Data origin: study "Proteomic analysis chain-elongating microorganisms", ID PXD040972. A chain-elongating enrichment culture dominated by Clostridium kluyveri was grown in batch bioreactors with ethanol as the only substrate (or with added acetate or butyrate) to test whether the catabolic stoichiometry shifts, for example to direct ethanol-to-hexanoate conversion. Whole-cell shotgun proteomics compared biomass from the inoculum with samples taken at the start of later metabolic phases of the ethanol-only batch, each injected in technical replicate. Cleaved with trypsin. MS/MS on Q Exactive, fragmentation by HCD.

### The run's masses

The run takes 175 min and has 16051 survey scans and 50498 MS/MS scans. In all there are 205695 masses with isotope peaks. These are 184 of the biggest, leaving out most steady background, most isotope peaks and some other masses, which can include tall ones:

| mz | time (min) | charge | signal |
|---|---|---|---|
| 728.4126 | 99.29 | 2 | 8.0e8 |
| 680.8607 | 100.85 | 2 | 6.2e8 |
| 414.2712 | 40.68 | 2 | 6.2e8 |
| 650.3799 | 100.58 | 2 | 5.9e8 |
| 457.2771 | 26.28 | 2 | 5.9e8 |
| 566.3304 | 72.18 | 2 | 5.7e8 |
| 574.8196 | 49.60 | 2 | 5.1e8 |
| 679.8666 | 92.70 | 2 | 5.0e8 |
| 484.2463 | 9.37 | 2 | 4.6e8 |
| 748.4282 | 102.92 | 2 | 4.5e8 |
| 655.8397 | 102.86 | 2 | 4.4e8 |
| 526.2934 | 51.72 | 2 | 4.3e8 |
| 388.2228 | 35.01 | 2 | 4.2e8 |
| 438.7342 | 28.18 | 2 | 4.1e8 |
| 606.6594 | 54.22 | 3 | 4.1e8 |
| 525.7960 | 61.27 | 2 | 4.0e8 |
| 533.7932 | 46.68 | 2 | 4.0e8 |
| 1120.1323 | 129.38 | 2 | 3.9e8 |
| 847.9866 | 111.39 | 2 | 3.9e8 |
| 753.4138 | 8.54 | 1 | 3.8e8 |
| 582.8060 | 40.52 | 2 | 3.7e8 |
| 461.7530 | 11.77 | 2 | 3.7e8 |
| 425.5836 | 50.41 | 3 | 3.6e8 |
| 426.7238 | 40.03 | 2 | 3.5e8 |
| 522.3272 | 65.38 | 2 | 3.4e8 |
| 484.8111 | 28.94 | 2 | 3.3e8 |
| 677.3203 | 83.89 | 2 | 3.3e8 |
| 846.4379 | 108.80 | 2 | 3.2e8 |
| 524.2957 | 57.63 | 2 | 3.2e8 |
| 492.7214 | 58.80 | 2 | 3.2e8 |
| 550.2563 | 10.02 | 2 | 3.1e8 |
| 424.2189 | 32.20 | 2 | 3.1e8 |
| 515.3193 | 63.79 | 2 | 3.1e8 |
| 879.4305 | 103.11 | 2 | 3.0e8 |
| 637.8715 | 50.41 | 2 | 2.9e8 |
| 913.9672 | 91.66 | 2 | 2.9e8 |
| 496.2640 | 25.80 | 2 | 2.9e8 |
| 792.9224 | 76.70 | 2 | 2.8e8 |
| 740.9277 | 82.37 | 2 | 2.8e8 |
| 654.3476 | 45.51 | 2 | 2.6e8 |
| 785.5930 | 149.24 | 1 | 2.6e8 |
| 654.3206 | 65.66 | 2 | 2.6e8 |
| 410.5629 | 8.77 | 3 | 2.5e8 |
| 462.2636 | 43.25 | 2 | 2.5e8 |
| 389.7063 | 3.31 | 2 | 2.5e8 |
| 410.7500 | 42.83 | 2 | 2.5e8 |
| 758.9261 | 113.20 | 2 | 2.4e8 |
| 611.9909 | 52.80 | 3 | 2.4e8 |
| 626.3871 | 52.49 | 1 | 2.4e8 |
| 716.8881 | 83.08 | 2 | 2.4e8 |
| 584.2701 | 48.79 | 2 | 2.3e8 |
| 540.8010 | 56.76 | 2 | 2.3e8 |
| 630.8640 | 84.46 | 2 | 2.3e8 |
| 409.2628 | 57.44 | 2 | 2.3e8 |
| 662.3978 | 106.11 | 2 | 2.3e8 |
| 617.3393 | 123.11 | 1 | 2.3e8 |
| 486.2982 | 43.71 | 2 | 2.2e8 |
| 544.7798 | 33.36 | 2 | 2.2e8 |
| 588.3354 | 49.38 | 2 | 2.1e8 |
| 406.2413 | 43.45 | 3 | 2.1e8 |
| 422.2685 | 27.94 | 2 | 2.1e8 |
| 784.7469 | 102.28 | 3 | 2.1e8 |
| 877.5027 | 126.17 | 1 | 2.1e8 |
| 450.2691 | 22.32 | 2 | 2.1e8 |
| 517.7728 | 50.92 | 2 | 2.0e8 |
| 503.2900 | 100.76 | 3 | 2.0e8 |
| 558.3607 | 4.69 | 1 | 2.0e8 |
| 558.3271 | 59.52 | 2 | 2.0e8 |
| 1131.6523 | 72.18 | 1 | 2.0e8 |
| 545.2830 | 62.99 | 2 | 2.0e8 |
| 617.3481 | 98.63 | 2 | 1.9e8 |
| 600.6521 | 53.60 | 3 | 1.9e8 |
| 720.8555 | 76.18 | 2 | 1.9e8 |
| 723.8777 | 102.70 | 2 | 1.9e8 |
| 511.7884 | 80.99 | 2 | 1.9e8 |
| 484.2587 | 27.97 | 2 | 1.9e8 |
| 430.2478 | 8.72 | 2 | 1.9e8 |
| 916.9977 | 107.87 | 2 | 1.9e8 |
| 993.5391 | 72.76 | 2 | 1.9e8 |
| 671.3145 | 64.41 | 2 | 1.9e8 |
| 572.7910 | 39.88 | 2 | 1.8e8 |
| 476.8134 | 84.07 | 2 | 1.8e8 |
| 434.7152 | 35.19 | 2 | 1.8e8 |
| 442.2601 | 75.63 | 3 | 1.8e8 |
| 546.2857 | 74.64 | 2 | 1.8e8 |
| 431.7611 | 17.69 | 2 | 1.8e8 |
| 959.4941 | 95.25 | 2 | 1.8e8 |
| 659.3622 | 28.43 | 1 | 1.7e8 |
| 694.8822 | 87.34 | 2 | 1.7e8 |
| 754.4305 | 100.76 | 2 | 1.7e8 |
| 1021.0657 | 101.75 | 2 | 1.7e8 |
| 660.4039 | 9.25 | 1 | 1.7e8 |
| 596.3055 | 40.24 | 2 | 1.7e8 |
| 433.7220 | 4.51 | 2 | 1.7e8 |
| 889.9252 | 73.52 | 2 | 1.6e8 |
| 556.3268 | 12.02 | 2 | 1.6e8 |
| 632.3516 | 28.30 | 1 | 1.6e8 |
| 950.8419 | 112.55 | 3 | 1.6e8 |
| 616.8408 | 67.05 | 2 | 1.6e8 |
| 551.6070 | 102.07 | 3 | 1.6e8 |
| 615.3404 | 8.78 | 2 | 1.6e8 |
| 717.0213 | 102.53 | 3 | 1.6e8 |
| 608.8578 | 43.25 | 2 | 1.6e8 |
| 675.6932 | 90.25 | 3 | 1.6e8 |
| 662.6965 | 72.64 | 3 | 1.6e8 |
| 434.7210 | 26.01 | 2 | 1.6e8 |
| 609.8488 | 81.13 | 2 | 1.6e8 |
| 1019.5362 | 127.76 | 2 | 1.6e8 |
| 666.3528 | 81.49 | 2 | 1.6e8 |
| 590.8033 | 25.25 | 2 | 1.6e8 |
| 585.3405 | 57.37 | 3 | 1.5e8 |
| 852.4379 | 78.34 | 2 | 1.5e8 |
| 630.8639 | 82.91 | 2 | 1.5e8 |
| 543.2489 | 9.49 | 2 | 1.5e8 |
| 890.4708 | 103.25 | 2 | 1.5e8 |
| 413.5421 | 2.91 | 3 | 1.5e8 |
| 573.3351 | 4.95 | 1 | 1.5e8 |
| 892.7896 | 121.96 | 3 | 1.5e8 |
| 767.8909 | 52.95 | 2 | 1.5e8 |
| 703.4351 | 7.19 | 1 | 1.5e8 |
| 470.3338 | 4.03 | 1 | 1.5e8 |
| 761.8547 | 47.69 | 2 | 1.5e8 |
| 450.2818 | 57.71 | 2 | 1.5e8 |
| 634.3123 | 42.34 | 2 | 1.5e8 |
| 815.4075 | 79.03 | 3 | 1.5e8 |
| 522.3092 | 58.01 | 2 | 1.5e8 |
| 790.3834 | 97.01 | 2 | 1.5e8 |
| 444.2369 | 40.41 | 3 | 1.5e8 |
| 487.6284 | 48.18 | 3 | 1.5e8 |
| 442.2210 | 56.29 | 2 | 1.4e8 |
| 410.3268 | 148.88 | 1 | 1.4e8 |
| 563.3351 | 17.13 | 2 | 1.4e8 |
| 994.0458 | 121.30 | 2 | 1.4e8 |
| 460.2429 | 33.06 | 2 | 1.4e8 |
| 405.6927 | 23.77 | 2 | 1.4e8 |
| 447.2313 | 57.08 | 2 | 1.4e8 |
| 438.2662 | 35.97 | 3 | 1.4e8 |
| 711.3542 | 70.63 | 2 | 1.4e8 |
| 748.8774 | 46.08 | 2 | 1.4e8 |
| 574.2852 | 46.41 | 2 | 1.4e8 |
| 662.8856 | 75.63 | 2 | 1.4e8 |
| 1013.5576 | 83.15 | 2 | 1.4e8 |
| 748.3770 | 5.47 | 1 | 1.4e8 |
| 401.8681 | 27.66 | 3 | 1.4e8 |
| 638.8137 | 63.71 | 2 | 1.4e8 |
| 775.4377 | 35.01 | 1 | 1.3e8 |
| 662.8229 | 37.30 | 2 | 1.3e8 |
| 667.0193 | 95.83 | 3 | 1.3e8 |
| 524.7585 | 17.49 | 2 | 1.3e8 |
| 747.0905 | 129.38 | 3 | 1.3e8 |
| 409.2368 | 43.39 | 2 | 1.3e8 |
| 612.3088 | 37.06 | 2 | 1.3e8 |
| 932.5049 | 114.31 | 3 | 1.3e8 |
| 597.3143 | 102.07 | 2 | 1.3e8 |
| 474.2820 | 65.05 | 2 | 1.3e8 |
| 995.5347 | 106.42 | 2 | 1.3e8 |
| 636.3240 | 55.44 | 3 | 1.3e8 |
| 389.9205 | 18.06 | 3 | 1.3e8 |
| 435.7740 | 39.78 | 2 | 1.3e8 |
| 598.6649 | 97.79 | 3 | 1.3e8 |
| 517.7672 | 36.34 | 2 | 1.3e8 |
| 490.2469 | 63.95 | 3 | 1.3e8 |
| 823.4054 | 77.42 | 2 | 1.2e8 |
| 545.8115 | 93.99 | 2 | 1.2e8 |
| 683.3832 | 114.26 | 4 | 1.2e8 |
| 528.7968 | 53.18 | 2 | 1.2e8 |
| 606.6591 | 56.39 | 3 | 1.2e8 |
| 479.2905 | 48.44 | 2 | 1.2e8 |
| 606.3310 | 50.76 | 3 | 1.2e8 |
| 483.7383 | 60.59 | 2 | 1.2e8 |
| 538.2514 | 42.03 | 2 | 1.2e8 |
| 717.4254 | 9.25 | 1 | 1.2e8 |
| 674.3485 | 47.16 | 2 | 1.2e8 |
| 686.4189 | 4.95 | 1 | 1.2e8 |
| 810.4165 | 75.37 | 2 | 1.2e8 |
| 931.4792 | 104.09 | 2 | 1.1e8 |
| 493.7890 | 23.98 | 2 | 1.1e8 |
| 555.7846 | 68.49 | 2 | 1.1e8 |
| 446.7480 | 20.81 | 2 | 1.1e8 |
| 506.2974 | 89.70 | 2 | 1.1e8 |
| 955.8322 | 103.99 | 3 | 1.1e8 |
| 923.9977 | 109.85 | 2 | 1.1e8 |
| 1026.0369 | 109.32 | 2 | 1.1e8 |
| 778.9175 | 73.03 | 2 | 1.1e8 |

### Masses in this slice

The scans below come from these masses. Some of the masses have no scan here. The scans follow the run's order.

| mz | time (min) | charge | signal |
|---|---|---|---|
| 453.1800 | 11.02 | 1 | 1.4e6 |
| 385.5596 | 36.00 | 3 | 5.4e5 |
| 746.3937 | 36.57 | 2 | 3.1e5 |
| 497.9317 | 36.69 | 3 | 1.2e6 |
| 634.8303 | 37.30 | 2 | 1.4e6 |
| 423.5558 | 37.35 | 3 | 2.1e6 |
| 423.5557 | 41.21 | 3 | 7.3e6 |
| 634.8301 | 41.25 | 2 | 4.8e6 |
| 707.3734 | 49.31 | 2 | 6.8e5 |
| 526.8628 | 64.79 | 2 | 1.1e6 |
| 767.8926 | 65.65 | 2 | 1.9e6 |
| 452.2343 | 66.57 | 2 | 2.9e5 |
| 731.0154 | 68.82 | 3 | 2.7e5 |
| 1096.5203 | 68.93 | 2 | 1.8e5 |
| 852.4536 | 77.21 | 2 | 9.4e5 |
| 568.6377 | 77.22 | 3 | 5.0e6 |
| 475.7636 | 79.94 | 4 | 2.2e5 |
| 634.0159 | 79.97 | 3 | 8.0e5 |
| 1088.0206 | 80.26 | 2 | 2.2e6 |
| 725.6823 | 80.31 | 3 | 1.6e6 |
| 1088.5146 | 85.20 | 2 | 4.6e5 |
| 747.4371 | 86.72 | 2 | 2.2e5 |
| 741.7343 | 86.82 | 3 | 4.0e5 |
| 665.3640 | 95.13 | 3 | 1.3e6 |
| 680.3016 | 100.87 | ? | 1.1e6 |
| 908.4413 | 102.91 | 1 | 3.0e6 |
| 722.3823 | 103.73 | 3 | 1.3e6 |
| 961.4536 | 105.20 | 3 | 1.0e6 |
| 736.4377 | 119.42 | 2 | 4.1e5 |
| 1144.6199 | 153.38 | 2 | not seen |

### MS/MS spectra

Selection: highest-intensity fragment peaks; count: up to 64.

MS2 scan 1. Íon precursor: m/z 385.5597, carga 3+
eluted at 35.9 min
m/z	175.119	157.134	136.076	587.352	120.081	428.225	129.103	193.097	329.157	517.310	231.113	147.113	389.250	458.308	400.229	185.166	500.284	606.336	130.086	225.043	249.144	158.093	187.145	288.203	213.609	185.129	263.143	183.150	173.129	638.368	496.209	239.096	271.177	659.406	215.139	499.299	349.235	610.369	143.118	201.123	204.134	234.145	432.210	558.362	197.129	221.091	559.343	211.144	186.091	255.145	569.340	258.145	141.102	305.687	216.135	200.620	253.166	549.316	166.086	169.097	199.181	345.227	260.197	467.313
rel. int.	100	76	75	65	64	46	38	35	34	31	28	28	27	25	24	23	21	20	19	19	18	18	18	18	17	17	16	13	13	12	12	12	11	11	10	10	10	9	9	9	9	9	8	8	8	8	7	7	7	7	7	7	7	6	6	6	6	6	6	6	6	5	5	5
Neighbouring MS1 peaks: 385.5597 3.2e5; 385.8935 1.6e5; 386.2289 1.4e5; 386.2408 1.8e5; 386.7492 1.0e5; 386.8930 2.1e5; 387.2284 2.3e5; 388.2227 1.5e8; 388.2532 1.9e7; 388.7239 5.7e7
Interpretation: DGRVPLQTLR - 0.98
Peak identities:
- 175.119: y1
- 288.203: y2
- 389.250: y3
- 517.310: y4
- 329.157: b3
- 428.225: b4
- 263.143: b5^2+
- 638.368: b6
- 158.093: y1-NH3
- 271.177: y2-NH3
- 499.299: y4-H2O
- 500.284: y4-NH3
- 400.229: a4
- 610.369: a6

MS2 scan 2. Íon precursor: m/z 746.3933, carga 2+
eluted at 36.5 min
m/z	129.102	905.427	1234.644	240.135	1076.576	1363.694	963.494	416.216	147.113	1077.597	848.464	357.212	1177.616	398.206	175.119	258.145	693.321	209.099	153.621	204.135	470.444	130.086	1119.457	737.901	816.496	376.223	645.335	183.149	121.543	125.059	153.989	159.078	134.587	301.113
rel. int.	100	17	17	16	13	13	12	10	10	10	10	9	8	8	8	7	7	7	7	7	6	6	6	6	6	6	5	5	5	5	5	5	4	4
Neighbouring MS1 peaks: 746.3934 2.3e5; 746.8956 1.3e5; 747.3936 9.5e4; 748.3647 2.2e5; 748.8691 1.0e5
Interpretation: KEGTLDYLRPDGK - 0.99
Peak identities:
- 147.113: y1
- 204.135: y2
- 848.464: y7
- 963.494: y8
- 1177.616: y10
- 1234.644: y11
- 1363.694: y12
- 258.145: b2
- 416.216: b4
- 1076.576: b9
- 129.102: y1-H2O
- 130.086: y1-NH3
- 240.135: b2-H2O
- 398.206: b4-H2O

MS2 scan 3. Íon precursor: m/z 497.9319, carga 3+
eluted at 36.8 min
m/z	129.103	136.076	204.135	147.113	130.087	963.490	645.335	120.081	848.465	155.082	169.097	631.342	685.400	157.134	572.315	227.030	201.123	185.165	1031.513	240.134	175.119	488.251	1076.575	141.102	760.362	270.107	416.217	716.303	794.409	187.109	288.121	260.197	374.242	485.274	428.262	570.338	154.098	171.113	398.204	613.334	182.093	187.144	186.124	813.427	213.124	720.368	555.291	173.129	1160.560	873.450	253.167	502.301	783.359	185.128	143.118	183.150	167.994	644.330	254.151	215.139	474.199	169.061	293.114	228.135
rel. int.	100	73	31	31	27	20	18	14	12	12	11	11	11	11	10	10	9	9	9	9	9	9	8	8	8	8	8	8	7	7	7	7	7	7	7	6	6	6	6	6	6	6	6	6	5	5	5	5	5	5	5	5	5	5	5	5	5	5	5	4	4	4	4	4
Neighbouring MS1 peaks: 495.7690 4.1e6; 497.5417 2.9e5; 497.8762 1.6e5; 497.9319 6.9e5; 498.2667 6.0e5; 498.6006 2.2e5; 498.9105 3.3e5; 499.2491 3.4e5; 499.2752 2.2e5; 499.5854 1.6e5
The same neutral mass as scan 2, at another charge and at about the same time. The peaks in common include scan 2's b4, b9, y1, y2, y7 and y8.
Interpretation: KEGTLDYLRPDGK - 0.99
Peak identities:
- 147.113: y1
- 204.135: y2
- 572.315: y5
- 685.400: y6
- 848.465: y7
- 963.490: y8
- 416.217: b4
- 644.330: b6
- 1076.575: b9
- 129.103: y1-H2O
- 130.087: y1-NH3
- 186.124: y2-H2O
- 187.109: y2-NH3
- 555.291: y5-NH3
- 240.134: b2-H2O
- 398.204: b4-H2O
- 270.107: internal PDG
- 288.121: internal EGT
- 136.076: imm Y

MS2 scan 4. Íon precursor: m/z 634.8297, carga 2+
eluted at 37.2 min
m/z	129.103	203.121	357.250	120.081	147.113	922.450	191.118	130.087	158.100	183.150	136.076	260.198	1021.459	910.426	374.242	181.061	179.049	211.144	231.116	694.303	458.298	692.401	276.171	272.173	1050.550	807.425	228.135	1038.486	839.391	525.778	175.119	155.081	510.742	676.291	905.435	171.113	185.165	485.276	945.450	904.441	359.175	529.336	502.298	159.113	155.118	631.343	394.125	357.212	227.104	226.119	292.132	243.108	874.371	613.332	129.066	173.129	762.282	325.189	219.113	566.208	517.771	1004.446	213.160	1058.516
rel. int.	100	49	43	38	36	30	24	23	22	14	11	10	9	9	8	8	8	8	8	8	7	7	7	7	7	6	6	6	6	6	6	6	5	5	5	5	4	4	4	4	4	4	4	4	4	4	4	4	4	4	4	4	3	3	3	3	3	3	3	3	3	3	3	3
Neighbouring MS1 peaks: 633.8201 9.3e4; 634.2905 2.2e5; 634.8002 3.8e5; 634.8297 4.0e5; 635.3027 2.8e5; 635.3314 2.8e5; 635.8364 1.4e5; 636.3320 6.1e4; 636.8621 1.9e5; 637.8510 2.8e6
Interpretation: AFKDDYATPIK - 0.99
Peak identities:
- 147.113: y1
- 260.198: y2
- 357.250: y3
- 458.298: y4
- 529.336: y5
- 692.401: y6
- 807.425: y7
- 922.450: y8
- 1050.550: y9
- 525.778: y9^2+
- 219.113: b2
- 129.103: y1-H2O
- 130.087: y1-NH3
- 904.441: y8-H2O
- 905.435: y8-NH3
- 191.118: a2
- 394.125: internal DDY
- 120.081: imm F
- 136.076: imm Y

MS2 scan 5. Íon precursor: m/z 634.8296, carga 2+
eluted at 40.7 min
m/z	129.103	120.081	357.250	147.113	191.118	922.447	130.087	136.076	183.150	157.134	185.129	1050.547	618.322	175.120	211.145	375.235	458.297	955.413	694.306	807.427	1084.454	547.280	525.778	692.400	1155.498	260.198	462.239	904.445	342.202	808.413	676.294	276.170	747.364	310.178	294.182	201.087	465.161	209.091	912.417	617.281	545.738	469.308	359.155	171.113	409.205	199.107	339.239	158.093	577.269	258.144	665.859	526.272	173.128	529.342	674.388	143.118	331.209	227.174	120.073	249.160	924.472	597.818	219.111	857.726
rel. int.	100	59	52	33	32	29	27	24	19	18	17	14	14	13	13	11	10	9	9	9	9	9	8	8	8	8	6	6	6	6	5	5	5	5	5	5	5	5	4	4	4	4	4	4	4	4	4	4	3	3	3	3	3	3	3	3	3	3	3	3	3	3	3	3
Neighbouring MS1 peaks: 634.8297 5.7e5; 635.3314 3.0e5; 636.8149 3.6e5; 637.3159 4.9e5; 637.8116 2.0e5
The same precursor as scan 4, but 3 min later. Shared peaks include scan 4's y3, y4, y5, y6, y7, y8, y9 and y9^2+.
Interpretation: AFKDDYATPIK - 0.99
Peak identities:
- 147.113: y1
- 260.198: y2
- 357.250: y3
- 458.297: y4
- 529.342: y5
- 692.400: y6
- 807.427: y7
- 922.447: y8
- 1050.547: y9
- 525.778: y9^2+
- 219.111: b2
- 462.239: b4
- 577.269: b5
- 912.417: b8
- 129.103: y1-H2O
- 130.087: y1-NH3
- 339.239: y3-H2O
- 674.388: y6-H2O
- 904.445: y8-H2O
- 191.118: a2
- 171.113: internal TP-CO
- 183.150: internal PI-CO
- 199.107: internal TP
- 211.145: internal PI
- 276.170: internal FK
- 359.155: internal KDD
- 465.161: internal DDYA
- 120.081: imm F
- 136.076: imm Y

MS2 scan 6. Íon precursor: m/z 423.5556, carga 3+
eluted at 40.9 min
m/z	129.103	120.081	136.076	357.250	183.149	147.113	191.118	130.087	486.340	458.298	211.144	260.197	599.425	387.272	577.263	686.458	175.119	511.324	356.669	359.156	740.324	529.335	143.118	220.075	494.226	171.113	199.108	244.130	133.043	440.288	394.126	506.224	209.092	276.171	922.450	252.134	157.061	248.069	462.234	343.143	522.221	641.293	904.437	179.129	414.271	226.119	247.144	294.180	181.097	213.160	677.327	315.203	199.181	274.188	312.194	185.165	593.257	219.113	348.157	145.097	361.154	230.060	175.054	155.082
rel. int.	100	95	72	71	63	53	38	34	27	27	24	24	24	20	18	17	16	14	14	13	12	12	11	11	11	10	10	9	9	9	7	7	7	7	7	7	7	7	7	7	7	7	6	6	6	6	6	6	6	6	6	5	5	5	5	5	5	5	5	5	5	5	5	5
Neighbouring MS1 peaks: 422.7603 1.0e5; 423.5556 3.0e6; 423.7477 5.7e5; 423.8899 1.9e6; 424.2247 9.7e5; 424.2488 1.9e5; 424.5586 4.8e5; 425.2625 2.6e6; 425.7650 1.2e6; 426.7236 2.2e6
The same neutral mass as scan 4, at another charge, but 4 min later. Recurring here: that scan's b2, y1, y2, y3, y4, y5 and y8.
Interpretation: AFKDDYATPIK - 0.99
Peak identities:
- 147.113: y1
- 260.197: y2
- 357.250: y3
- 179.129: y3^2+
- 458.298: y4
- 529.335: y5
- 922.450: y8
- 219.113: b2
- 462.234: b4
- 577.263: b5
- 740.324: b6
- 129.103: y1-H2O
- 130.087: y1-NH3
- 440.288: y4-H2O
- 511.324: y5-H2O
- 904.437: y8-H2O
- 191.118: a2
- 171.113: internal TP-CO
- 181.097: internal TP-H2O
- 183.149: internal PI-CO
- 199.108: internal TP
- 211.144: internal PI
- 244.130: internal KD
- 276.171: internal FK
- 294.180: internal TPI-H2O
- 312.194: internal TPI
- 359.156: internal KDD
- 394.126: internal DDY
- 506.224: internal FKDD
- 522.221: internal KDDY
- 120.081: imm F
- 136.076: imm Y

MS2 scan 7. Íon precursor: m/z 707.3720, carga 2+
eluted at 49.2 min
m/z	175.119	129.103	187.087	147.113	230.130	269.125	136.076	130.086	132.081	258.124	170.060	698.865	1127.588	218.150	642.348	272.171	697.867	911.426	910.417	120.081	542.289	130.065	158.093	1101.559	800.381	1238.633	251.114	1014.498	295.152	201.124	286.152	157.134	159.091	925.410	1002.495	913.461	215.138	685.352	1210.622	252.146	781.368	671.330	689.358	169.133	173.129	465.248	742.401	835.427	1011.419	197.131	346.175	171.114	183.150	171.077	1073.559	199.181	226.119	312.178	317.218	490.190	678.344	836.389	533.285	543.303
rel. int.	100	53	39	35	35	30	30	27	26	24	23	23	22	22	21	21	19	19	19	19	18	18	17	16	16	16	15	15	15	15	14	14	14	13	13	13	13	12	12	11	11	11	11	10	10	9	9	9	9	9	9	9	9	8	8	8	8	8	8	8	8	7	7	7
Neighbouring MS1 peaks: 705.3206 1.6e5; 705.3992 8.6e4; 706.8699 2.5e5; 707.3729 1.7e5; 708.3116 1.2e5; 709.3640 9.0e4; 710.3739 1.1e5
Interpretation: ERLTIEEMVHR isolated at M+1 - 0.99
Peak identities:
- 175.119: y1
- 312.178: y2
- 542.289: y4
- 671.330: y5
- 800.381: y6
- 913.461: y7
- 1014.498: y8
- 1127.588: y9
- 642.348: y10^2+
- 286.152: b2
- 742.401: b6
- 1002.495: b8
- 1101.559: b9
- 1238.633: b10
- 158.093: y1-NH3
- 295.152: y2-NH3
- 269.125: b2-NH3
- 1210.622: a10
- 697.867: prec-H2O^2+

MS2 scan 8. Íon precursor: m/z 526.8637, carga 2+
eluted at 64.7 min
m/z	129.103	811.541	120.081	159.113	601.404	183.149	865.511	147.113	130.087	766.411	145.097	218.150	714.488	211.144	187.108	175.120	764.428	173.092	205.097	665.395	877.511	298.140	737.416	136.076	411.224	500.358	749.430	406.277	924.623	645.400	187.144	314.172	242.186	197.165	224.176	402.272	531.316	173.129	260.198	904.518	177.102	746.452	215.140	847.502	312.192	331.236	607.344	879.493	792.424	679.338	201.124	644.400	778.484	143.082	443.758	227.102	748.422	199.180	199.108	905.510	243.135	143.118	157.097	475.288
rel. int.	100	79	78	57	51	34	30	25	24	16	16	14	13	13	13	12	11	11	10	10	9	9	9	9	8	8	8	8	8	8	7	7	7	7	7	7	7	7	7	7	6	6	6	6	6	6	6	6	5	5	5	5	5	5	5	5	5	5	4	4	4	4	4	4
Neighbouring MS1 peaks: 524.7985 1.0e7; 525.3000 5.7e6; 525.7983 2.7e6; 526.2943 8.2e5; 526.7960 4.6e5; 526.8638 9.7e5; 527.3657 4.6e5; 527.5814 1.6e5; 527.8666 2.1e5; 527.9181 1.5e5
Interpretation: KLPITILVR - 0.99
Peak identities:
- 175.120: y1
- 500.358: y4
- 601.404: y5
- 714.488: y6
- 811.541: y7
- 406.277: y7^2+
- 924.623: y8
- 242.186: b2
- 224.176: b2-H2O
- 218.150: b4-NH3^2+
- 312.192: internal PIT

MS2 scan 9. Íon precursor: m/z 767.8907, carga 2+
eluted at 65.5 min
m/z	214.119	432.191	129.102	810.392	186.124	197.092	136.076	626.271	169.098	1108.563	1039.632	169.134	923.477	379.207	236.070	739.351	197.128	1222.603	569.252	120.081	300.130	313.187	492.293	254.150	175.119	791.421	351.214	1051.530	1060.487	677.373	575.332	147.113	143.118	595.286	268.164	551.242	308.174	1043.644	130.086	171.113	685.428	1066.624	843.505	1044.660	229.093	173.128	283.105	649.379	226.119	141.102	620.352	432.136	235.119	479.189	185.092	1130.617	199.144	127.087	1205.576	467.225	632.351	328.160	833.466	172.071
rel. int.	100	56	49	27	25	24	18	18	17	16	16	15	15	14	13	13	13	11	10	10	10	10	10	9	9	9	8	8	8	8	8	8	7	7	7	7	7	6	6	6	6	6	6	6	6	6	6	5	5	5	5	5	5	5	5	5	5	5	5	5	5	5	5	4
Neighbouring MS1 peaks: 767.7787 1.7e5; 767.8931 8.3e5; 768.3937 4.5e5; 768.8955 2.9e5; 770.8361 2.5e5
Interpretation: VNVNGGAIALGHPVGC[Carbamidomethyl] - 0.99
Peak identities:
- 236.070: y2
- 432.191: y4
- 569.252: y5
- 626.271: y6
- 739.351: y7
- 810.392: y8
- 923.477: y9
- 1051.530: y11
- 1108.563: y12
- 1222.603: y13
- 214.119: b2
- 313.187: b3
- 1205.576: y13-NH3
- 197.092: b2-NH3
- 467.225: b5-NH3
- 595.286: b7-NH3
- 186.124: a2
- 143.118: internal LG-CO
- 169.134: internal PV-CO
- 171.113: internal LG
- 172.071: internal NG
- 197.128: internal PV
- 229.093: internal NGG
- 235.119: internal HP
- 254.150: internal PVG
- 300.130: internal NGGA
- 308.174: internal LGH
- 328.160: internal NVN
- 379.207: internal ALGH

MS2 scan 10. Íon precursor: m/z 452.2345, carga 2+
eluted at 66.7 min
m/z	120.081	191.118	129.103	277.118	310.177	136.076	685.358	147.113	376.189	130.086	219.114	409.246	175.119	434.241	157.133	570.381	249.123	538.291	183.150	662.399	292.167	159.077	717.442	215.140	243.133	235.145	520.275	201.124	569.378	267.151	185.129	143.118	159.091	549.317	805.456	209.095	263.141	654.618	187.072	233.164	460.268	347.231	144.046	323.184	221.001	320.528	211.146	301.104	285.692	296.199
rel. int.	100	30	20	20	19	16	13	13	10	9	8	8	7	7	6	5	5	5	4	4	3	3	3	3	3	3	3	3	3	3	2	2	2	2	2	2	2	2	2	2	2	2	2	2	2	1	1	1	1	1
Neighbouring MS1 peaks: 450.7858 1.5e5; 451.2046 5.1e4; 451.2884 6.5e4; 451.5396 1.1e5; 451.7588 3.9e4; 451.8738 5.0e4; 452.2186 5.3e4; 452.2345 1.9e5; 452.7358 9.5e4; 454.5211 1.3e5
Interpretation: AFFEVYK - 0.98
Peak identities:
- 147.113: y1
- 310.177: y2
- 409.246: y3
- 538.291: y4
- 685.358: y5
- 219.114: b2
- 129.103: y1-H2O
- 130.086: y1-NH3
- 292.167: y2-H2O
- 520.275: y4-H2O
- 191.118: a2
- 235.145: internal VY-CO
- 249.123: internal FE-CO
- 263.141: internal VY
- 277.118: internal FE
- 376.189: internal FEV
- 120.081: imm F
- 136.076: imm Y

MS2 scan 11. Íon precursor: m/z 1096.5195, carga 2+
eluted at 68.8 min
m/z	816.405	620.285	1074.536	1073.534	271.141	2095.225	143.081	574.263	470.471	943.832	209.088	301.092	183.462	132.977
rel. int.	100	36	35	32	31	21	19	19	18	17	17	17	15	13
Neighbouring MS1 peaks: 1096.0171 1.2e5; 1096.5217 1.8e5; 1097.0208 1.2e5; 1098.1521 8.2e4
Interpretation: AAQVMM[Oxidation]ENNIGSLPVC[Carbamidomethyl]QQGK isolated at M+1 - 0.45 / AAQVM[Oxidation]MENNIGSLPVC[Carbamidomethyl]QQGK isolated at M+1 - 0.45
Too few site-determining ions to place the modification firmly.
Peak identities for the first candidate:
- 620.285: y5
- 816.405: y7
- 1073.534: y10
- 143.081: b2
- 271.141: b3
- 1074.536: y10 isotope

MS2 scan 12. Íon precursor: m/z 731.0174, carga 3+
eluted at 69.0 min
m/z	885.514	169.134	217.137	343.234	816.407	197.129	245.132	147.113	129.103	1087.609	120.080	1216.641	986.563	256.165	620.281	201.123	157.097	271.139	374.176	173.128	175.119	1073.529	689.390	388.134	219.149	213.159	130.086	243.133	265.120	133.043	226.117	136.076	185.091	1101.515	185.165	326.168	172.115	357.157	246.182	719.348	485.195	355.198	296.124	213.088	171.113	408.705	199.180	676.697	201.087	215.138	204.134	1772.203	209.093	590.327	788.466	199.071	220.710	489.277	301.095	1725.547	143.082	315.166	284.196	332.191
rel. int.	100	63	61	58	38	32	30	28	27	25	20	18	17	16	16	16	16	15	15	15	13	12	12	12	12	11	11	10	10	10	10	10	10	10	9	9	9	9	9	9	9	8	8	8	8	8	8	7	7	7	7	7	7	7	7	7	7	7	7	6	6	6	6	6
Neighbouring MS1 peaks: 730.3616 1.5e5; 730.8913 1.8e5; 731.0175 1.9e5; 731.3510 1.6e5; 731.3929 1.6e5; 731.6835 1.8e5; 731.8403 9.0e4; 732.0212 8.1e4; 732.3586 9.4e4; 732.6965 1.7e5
Interpretation: AAQVM[Oxidation]MENNIGSLPVC[Carbamidomethyl]QQGK - 0.45 / AAQVMM[Oxidation]ENNIGSLPVC[Carbamidomethyl]QQGK - 0.40
Too few site-determining ions to place the modification firmly.
Peak identities for the first candidate:
- 147.113: y1
- 204.134: y2
- 332.191: y3
- 620.281: y5
- 719.348: y6
- 816.407: y7
- 408.705: y7^2+
- 1073.529: y10
- 143.082: b2
- 271.139: b3
- 129.103: y1-H2O
- 130.086: y1-NH3
- 315.166: y3-NH3
- 133.043: imm C(cam)

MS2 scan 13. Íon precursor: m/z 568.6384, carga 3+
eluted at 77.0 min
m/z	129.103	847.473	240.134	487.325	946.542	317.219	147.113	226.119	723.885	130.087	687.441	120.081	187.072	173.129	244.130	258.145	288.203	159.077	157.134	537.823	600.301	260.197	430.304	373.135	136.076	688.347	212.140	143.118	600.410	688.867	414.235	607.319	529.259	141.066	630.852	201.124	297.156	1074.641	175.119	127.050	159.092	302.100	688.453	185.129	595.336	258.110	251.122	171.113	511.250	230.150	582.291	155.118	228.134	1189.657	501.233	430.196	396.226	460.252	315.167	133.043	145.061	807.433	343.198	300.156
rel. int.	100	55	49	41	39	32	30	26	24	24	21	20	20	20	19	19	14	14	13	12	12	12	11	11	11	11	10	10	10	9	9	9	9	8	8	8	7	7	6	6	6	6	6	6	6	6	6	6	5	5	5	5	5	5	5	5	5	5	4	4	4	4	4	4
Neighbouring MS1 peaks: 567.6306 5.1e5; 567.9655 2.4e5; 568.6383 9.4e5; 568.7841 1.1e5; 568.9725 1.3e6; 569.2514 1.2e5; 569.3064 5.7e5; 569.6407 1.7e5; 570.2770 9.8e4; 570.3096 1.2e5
Interpretation: GSIADADKVC[Carbamidomethyl]SIGLGLK - 0.99
Peak identities:
- 147.113: y1
- 260.197: y2
- 317.219: y3
- 430.304: y4
- 487.325: y5
- 600.410: y6
- 687.441: y7
- 847.473: y8
- 946.542: y9
- 1074.641: y10
- 537.823: y10^2+
- 1189.657: y11
- 595.336: y11^2+
- 630.852: y12^2+
- 723.885: y14^2+
- 145.061: b2
- 258.145: b3
- 129.103: y1-H2O
- 130.087: y1-NH3
- 127.050: b2-H2O
- 240.134: b3-H2O
- 230.150: a3
- 143.118: internal IG-CO
- 157.134: internal IA-CO
- 159.077: internal AD-CO
- 171.113: internal IG
- 173.129: internal SI-CO
- 185.129: internal IA
- 187.072: internal AD
- 201.124: internal SI
- 228.134: internal GLG
- 244.130: internal DK
- 258.110: internal ADA
- 300.156: internal IAD
- 302.100: internal DAD
- 315.167: internal ADK
- 343.198: internal DKV
- 373.135: internal ADAD
- 414.235: internal ADKV
- 430.196: internal DADK
- 133.043: imm C(cam)

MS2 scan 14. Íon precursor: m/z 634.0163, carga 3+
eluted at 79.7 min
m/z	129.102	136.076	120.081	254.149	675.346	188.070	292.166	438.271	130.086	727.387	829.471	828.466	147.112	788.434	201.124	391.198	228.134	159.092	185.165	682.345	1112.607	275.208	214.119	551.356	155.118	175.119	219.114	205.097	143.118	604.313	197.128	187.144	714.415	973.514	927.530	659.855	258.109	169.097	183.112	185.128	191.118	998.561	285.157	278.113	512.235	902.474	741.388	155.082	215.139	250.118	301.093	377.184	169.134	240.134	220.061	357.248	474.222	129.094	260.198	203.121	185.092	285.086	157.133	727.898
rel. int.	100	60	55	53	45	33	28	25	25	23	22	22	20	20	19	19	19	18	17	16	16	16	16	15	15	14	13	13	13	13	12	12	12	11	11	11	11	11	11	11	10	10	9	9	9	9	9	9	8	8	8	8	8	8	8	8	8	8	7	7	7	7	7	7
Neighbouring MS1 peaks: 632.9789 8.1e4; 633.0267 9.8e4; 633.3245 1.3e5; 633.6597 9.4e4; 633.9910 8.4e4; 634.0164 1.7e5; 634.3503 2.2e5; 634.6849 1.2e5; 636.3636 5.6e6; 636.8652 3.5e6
Interpretation: KAFAEGAINAVNYIYKK - 0.99
Peak identities:
- 147.112: y1
- 275.208: y2
- 438.271: y3
- 551.356: y4
- 714.415: y5
- 828.466: y6
- 927.530: y7
- 998.561: y8
- 1112.607: y9
- 604.313: b6
- 675.346: b7
- 788.434: b8
- 902.474: b9
- 973.514: b10
- 129.102: y1-H2O
- 130.086: y1-NH3
- 183.112: b2-NH3
- 258.109: internal AEG
- 285.157: internal NAV
- 377.184: internal VNY
- 391.198: internal NYI
- 120.081: imm F
- 136.076: imm Y
- 829.471: y6 isotope

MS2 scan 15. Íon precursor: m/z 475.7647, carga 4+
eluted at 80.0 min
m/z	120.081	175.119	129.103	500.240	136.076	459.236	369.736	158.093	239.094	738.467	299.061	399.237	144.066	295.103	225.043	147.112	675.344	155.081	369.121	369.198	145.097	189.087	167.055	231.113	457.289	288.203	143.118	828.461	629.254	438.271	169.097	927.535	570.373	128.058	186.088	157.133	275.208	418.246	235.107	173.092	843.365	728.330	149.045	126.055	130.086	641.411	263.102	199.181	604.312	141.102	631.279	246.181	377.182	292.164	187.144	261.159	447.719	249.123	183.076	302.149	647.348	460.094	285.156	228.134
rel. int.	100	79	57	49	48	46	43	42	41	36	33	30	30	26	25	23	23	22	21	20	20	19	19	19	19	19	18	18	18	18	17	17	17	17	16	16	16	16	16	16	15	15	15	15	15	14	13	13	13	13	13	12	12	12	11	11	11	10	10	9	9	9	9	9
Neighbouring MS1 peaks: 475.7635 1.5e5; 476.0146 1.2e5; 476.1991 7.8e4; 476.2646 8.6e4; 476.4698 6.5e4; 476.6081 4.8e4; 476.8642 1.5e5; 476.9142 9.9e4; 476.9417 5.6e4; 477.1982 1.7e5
The same neutral mass as scan 14, in a different charge state and at about the same time. Recurring here: scan 14's b6, b7, y1, y2, y3, y6 and y7.
Interpretation: KAFAEGAINAVNYIYKK - 0.99
Peak identities:
- 147.112: y1
- 275.208: y2
- 438.271: y3
- 828.461: y6
- 927.535: y7
- 418.246: b4
- 604.312: b6
- 675.344: b7
- 129.103: y1-H2O
- 130.086: y1-NH3
- 647.348: a7
- 285.156: internal NAV
- 377.182: internal VNY
- 120.081: imm F
- 136.076: imm Y

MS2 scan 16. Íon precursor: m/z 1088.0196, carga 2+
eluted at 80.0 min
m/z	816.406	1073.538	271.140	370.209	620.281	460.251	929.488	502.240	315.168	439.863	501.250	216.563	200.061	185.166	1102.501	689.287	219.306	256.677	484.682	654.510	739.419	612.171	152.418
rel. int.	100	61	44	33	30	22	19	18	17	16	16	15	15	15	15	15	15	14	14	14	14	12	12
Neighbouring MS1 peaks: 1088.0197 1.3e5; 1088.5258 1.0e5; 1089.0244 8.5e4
Interpretation: AAQVMMENNIGSLPVC[Carbamidomethyl]QQGK - 0.90
Peak identities:
- 460.251: y4
- 620.281: y5
- 816.406: y7
- 929.488: y8
- 1073.538: y10
- 271.140: b3
- 370.209: b4
- 501.250: b5
- 1102.501: b10
- 315.168: y3-NH3

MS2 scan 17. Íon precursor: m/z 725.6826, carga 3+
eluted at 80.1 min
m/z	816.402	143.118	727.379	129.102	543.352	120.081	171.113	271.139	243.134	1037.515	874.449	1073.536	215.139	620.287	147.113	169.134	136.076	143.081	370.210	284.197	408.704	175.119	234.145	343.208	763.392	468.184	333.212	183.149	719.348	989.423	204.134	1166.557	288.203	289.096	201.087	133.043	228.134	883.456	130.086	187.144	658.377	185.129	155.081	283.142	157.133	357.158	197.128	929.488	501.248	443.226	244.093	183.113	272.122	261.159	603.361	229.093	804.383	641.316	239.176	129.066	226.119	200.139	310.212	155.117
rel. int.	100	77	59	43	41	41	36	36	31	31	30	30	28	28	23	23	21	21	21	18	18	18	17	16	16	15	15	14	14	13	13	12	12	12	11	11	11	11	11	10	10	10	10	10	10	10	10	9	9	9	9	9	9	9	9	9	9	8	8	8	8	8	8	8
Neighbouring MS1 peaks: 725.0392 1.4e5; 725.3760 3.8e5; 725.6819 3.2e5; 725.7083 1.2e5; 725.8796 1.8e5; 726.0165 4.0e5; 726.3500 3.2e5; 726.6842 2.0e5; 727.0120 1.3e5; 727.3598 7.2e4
The same neutral mass as scan 16, in a different charge state and at about the same time. The peaks in common include scan 16's b3, b4, b5, y5, y7, y8 and y10.
Interpretation: AAQVMMENNIGSLPVC[Carbamidomethyl]QQGK - 0.99
Peak identities:
- 147.113: y1
- 204.134: y2
- 620.287: y5
- 719.348: y6
- 816.402: y7
- 408.704: y7^2+
- 929.488: y8
- 1073.536: y10
- 143.081: b2
- 271.139: b3
- 370.210: b4
- 501.248: b5
- 989.423: b9
- 129.102: y1-H2O
- 130.086: y1-NH3
- 443.226: y4-NH3
- 310.212: internal LPV
- 357.158: internal PVC[Carbamidomethyl]
- 133.043: imm C(cam)

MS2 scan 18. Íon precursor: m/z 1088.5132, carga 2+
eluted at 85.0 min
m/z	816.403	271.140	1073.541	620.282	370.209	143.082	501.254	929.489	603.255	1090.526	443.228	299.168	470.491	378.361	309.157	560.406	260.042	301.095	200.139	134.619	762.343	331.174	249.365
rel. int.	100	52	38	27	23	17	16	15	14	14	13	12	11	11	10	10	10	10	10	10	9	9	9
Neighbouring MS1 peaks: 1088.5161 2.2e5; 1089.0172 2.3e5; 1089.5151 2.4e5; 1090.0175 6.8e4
Relative to scan 17, this peptide measures about 0.99 Da heavier. Recurring here: that scan's b2, b3, b4, b5, y5, y7, y8 and y10.
Interpretation: AAQVMMEN[Deamidated]NIGSLPVC[Carbamidomethyl]QQGK - 0.50 / AAQVMMENN[Deamidated]IGSLPVC[Carbamidomethyl]QQGK - 0.35
Peak identities for the first candidate:
- 620.282: y5
- 816.403: y7
- 929.489: y8
- 1073.541: y10
- 143.082: b2
- 271.140: b3
- 370.209: b4
- 501.254: b5
- 443.228: y4-NH3
- 603.255: y5-NH3

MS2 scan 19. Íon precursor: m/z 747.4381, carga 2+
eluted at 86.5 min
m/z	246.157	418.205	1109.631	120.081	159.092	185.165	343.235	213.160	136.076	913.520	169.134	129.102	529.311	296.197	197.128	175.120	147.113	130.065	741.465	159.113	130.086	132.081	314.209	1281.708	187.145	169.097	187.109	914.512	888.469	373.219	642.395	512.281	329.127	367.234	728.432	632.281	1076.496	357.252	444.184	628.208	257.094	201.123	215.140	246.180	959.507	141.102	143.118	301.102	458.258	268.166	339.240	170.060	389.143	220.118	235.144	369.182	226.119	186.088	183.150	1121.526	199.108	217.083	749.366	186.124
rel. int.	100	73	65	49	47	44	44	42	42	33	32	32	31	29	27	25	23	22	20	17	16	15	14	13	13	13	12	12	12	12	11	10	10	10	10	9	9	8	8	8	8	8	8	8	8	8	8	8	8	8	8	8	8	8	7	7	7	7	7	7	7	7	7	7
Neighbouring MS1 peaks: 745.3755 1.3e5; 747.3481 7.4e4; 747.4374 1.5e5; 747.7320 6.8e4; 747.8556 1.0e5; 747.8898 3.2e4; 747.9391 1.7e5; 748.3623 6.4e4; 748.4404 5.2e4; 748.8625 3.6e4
Interpretation: VITAPVGDVLPGVTR - 0.99
Peak identities:
- 175.120: y1
- 529.311: y5
- 642.395: y6
- 741.465: y7
- 913.520: y9
- 1109.631: y11
- 1281.708: y13
- 213.160: b2
- 314.209: b3
- 512.281: y5-NH3
- 296.197: b3-H2O
- 367.234: b4-H2O
- 185.165: a2
- 268.166: internal APV

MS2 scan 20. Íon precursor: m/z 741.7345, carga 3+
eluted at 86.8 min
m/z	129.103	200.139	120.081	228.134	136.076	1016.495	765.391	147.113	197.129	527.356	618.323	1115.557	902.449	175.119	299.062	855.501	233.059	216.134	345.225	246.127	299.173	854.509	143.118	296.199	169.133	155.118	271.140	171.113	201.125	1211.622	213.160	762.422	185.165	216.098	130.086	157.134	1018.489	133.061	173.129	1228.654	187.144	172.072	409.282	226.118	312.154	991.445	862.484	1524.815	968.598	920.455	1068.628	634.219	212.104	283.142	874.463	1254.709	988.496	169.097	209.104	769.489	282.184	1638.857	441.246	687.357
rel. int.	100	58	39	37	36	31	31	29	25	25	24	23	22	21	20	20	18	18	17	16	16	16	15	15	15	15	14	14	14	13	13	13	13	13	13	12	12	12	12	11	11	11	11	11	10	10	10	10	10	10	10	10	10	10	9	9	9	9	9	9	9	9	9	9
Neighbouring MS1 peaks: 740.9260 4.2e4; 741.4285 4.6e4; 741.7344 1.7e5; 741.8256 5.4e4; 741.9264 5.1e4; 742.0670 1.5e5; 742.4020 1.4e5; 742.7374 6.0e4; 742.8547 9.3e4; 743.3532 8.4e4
Interpretation: SKGNVVDPVVLVNHFGTDAVR - 0.99
Peak identities:
- 175.119: y1
- 345.225: y3
- 618.323: y6
- 765.391: y7
- 902.449: y8
- 1016.495: y9
- 1115.557: y10
- 1228.654: y11
- 762.422: y14^2+
- 1638.857: y15
- 216.134: b2
- 1211.622: y11-NH3
- 271.140: internal GNV
- 296.199: internal PVV
- 312.154: internal VDP
- 409.282: internal PVVL
- 120.081: imm F

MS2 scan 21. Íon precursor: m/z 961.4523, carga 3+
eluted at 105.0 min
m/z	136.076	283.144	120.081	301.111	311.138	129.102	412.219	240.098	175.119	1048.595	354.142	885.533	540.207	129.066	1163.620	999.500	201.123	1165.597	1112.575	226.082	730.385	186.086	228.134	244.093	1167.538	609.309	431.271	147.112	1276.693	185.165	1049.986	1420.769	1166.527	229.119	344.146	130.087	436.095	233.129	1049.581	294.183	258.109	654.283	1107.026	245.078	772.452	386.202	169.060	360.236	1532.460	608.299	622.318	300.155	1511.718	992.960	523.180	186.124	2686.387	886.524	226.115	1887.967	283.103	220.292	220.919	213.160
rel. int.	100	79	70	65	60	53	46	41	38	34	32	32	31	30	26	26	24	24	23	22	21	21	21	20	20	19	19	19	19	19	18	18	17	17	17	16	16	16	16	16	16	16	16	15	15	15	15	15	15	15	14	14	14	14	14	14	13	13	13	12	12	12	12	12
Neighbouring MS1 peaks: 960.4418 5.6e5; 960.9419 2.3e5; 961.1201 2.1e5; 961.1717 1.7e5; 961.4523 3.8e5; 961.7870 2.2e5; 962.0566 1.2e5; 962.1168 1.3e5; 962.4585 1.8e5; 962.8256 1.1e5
Interpretation: EQNEGLIIC[Carbamidomethyl]C[Carbamidomethyl]DEGSIDYLNNLAGKR isolated at M+1 - 0.90
Peak identities:
- 175.119: y1
- 360.236: y3
- 431.271: y4
- 772.452: y7
- 885.533: y8
- 1048.595: y9
- 1163.620: y10
- 1276.693: y11
- 1420.769: y13
- 992.960: y17^2+
- 258.109: b2
- 240.098: b2-H2O
- 354.142: b3-H2O
- 540.207: b5-H2O
- 654.283: b6-NH3
- 300.155: internal EGL
- 436.095: internal C[Carbamidomethyl]C[Carbamidomethyl]D
- 136.076: imm Y

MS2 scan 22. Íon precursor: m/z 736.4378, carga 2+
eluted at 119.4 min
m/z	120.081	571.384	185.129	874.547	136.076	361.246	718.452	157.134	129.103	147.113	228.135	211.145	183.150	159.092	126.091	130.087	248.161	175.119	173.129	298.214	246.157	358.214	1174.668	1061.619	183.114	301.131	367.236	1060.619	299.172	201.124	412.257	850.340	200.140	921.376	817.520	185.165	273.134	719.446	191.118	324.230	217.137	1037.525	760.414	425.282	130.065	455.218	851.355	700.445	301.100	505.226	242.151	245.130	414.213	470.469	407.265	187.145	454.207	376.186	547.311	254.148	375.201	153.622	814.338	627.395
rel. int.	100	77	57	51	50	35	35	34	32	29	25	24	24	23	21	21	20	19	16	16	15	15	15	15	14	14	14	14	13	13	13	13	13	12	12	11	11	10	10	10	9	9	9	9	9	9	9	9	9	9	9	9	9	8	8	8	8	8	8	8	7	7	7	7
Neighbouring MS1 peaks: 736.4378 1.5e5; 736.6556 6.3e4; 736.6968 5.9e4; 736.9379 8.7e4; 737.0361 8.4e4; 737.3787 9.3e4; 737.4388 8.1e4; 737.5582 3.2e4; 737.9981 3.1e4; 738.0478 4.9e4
Interpretation: LALNWGVFPILTK - 0.99
Peak identities:
- 147.113: y1
- 248.161: y2
- 361.246: y3
- 571.384: y5
- 718.452: y6
- 817.520: y7
- 874.547: y8
- 1060.619: y9
- 1174.668: y10
- 185.129: b2
- 298.214: b3
- 412.257: b4
- 129.103: y1-H2O
- 130.087: y1-NH3
- 700.445: y6-H2O
- 157.134: a2
- 183.150: internal PI-CO
- 200.140: internal LN-CO
- 211.145: internal PI
- 217.137: internal FP-CO
- 228.135: internal LN
- 245.130: internal FP
- 273.134: internal NW-CO
- 299.172: internal ALN
- 301.131: internal NW
- 324.230: internal PIL
- 358.214: internal FPI
- 414.213: internal LNW
- 120.081: imm F
- 159.092: imm W
- 1061.619: y9 isotope

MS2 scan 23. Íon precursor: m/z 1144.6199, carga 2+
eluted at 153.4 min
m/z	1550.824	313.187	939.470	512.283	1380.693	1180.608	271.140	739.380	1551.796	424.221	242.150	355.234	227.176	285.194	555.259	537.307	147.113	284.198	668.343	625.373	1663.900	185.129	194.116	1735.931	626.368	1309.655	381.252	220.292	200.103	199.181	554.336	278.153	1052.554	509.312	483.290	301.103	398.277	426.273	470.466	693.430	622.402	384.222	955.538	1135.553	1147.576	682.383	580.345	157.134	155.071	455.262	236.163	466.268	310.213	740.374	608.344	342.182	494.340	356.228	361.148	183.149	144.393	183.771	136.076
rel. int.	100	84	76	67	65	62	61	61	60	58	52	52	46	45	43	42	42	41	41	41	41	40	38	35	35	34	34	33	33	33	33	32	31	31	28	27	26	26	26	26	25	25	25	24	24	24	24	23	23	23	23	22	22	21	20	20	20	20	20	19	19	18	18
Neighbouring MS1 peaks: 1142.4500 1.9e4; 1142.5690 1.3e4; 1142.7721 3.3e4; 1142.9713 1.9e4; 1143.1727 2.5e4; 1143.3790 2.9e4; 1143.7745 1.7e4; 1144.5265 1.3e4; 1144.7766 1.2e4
Interpretation: IGIAAQALGLAEGALAEALNYMK - 0.99
Peak identities:
- 147.113: y1
- 278.153: y2
- 555.259: y4
- 668.343: y5
- 739.380: y6
- 939.470: y8
- 1052.554: y9
- 1180.608: y11
- 1309.655: y12
- 1380.693: y13
- 1663.900: y16
- 284.198: b3
- 355.234: b4
- 426.273: b5
- 554.336: b6
- 625.373: b7
- 537.307: b6-NH3
- 608.344: b7-NH3
- 398.277: a5
- 242.150: internal GIA
- 271.140: internal AAQ
- 313.187: internal QAL
- 136.076: imm Y

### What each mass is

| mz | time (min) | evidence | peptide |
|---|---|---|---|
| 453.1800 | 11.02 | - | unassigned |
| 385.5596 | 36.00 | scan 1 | DGRVPLQTLR |
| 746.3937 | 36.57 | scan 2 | KEGTLDYLRPDGK |
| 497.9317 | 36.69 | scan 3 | KEGTLDYLRPDGK |
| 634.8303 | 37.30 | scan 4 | AFKDDYATPIK |
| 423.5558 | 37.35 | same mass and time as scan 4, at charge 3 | AFKDDYATPIK |
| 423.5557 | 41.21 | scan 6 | AFKDDYATPIK |
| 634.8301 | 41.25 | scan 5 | AFKDDYATPIK |
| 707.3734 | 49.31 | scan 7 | ERLTIEEMVHR isolated at M+1 |
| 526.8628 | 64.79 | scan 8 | KLPITILVR |
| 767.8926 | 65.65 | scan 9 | VNVNGGAIALGHPVGC[Carbamidomethyl] |
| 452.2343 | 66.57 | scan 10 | AFFEVYK |
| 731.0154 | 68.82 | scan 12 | AAQVM[Oxidation]MENNIGSLPVC[Carbamidomethyl]QQGK (site uncertain) |
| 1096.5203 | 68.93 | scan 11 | AAQVMM[Oxidation]ENNIGSLPVC[Carbamidomethyl]QQGK isolated at M+1 (site uncertain) |
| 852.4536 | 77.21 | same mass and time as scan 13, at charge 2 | GSIADADKVC[Carbamidomethyl]SIGLGLK |
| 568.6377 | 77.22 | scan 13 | GSIADADKVC[Carbamidomethyl]SIGLGLK |
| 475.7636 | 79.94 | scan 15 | KAFAEGAINAVNYIYKK |
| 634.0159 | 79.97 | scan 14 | KAFAEGAINAVNYIYKK |
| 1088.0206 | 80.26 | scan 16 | AAQVMMENNIGSLPVC[Carbamidomethyl]QQGK |
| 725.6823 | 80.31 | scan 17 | AAQVMMENNIGSLPVC[Carbamidomethyl]QQGK |
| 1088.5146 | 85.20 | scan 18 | AAQVMMEN[Deamidated]NIGSLPVC[Carbamidomethyl]QQGK (uncertain) |
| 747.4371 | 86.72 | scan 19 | VITAPVGDVLPGVTR |
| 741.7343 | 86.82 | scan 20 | SKGNVVDPVVLVNHFGTDAVR |
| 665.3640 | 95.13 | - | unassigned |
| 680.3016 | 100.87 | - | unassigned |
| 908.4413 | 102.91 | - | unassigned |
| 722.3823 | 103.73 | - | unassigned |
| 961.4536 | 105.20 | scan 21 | EQNEGLIIC[Carbamidomethyl]C[Carbamidomethyl]DEGSIDYLNNLAGKR isolated at M+1 |
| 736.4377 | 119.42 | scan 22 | LALNWGVFPILTK |
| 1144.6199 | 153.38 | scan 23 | IGIAAQALGLAEGALAEALNYMK |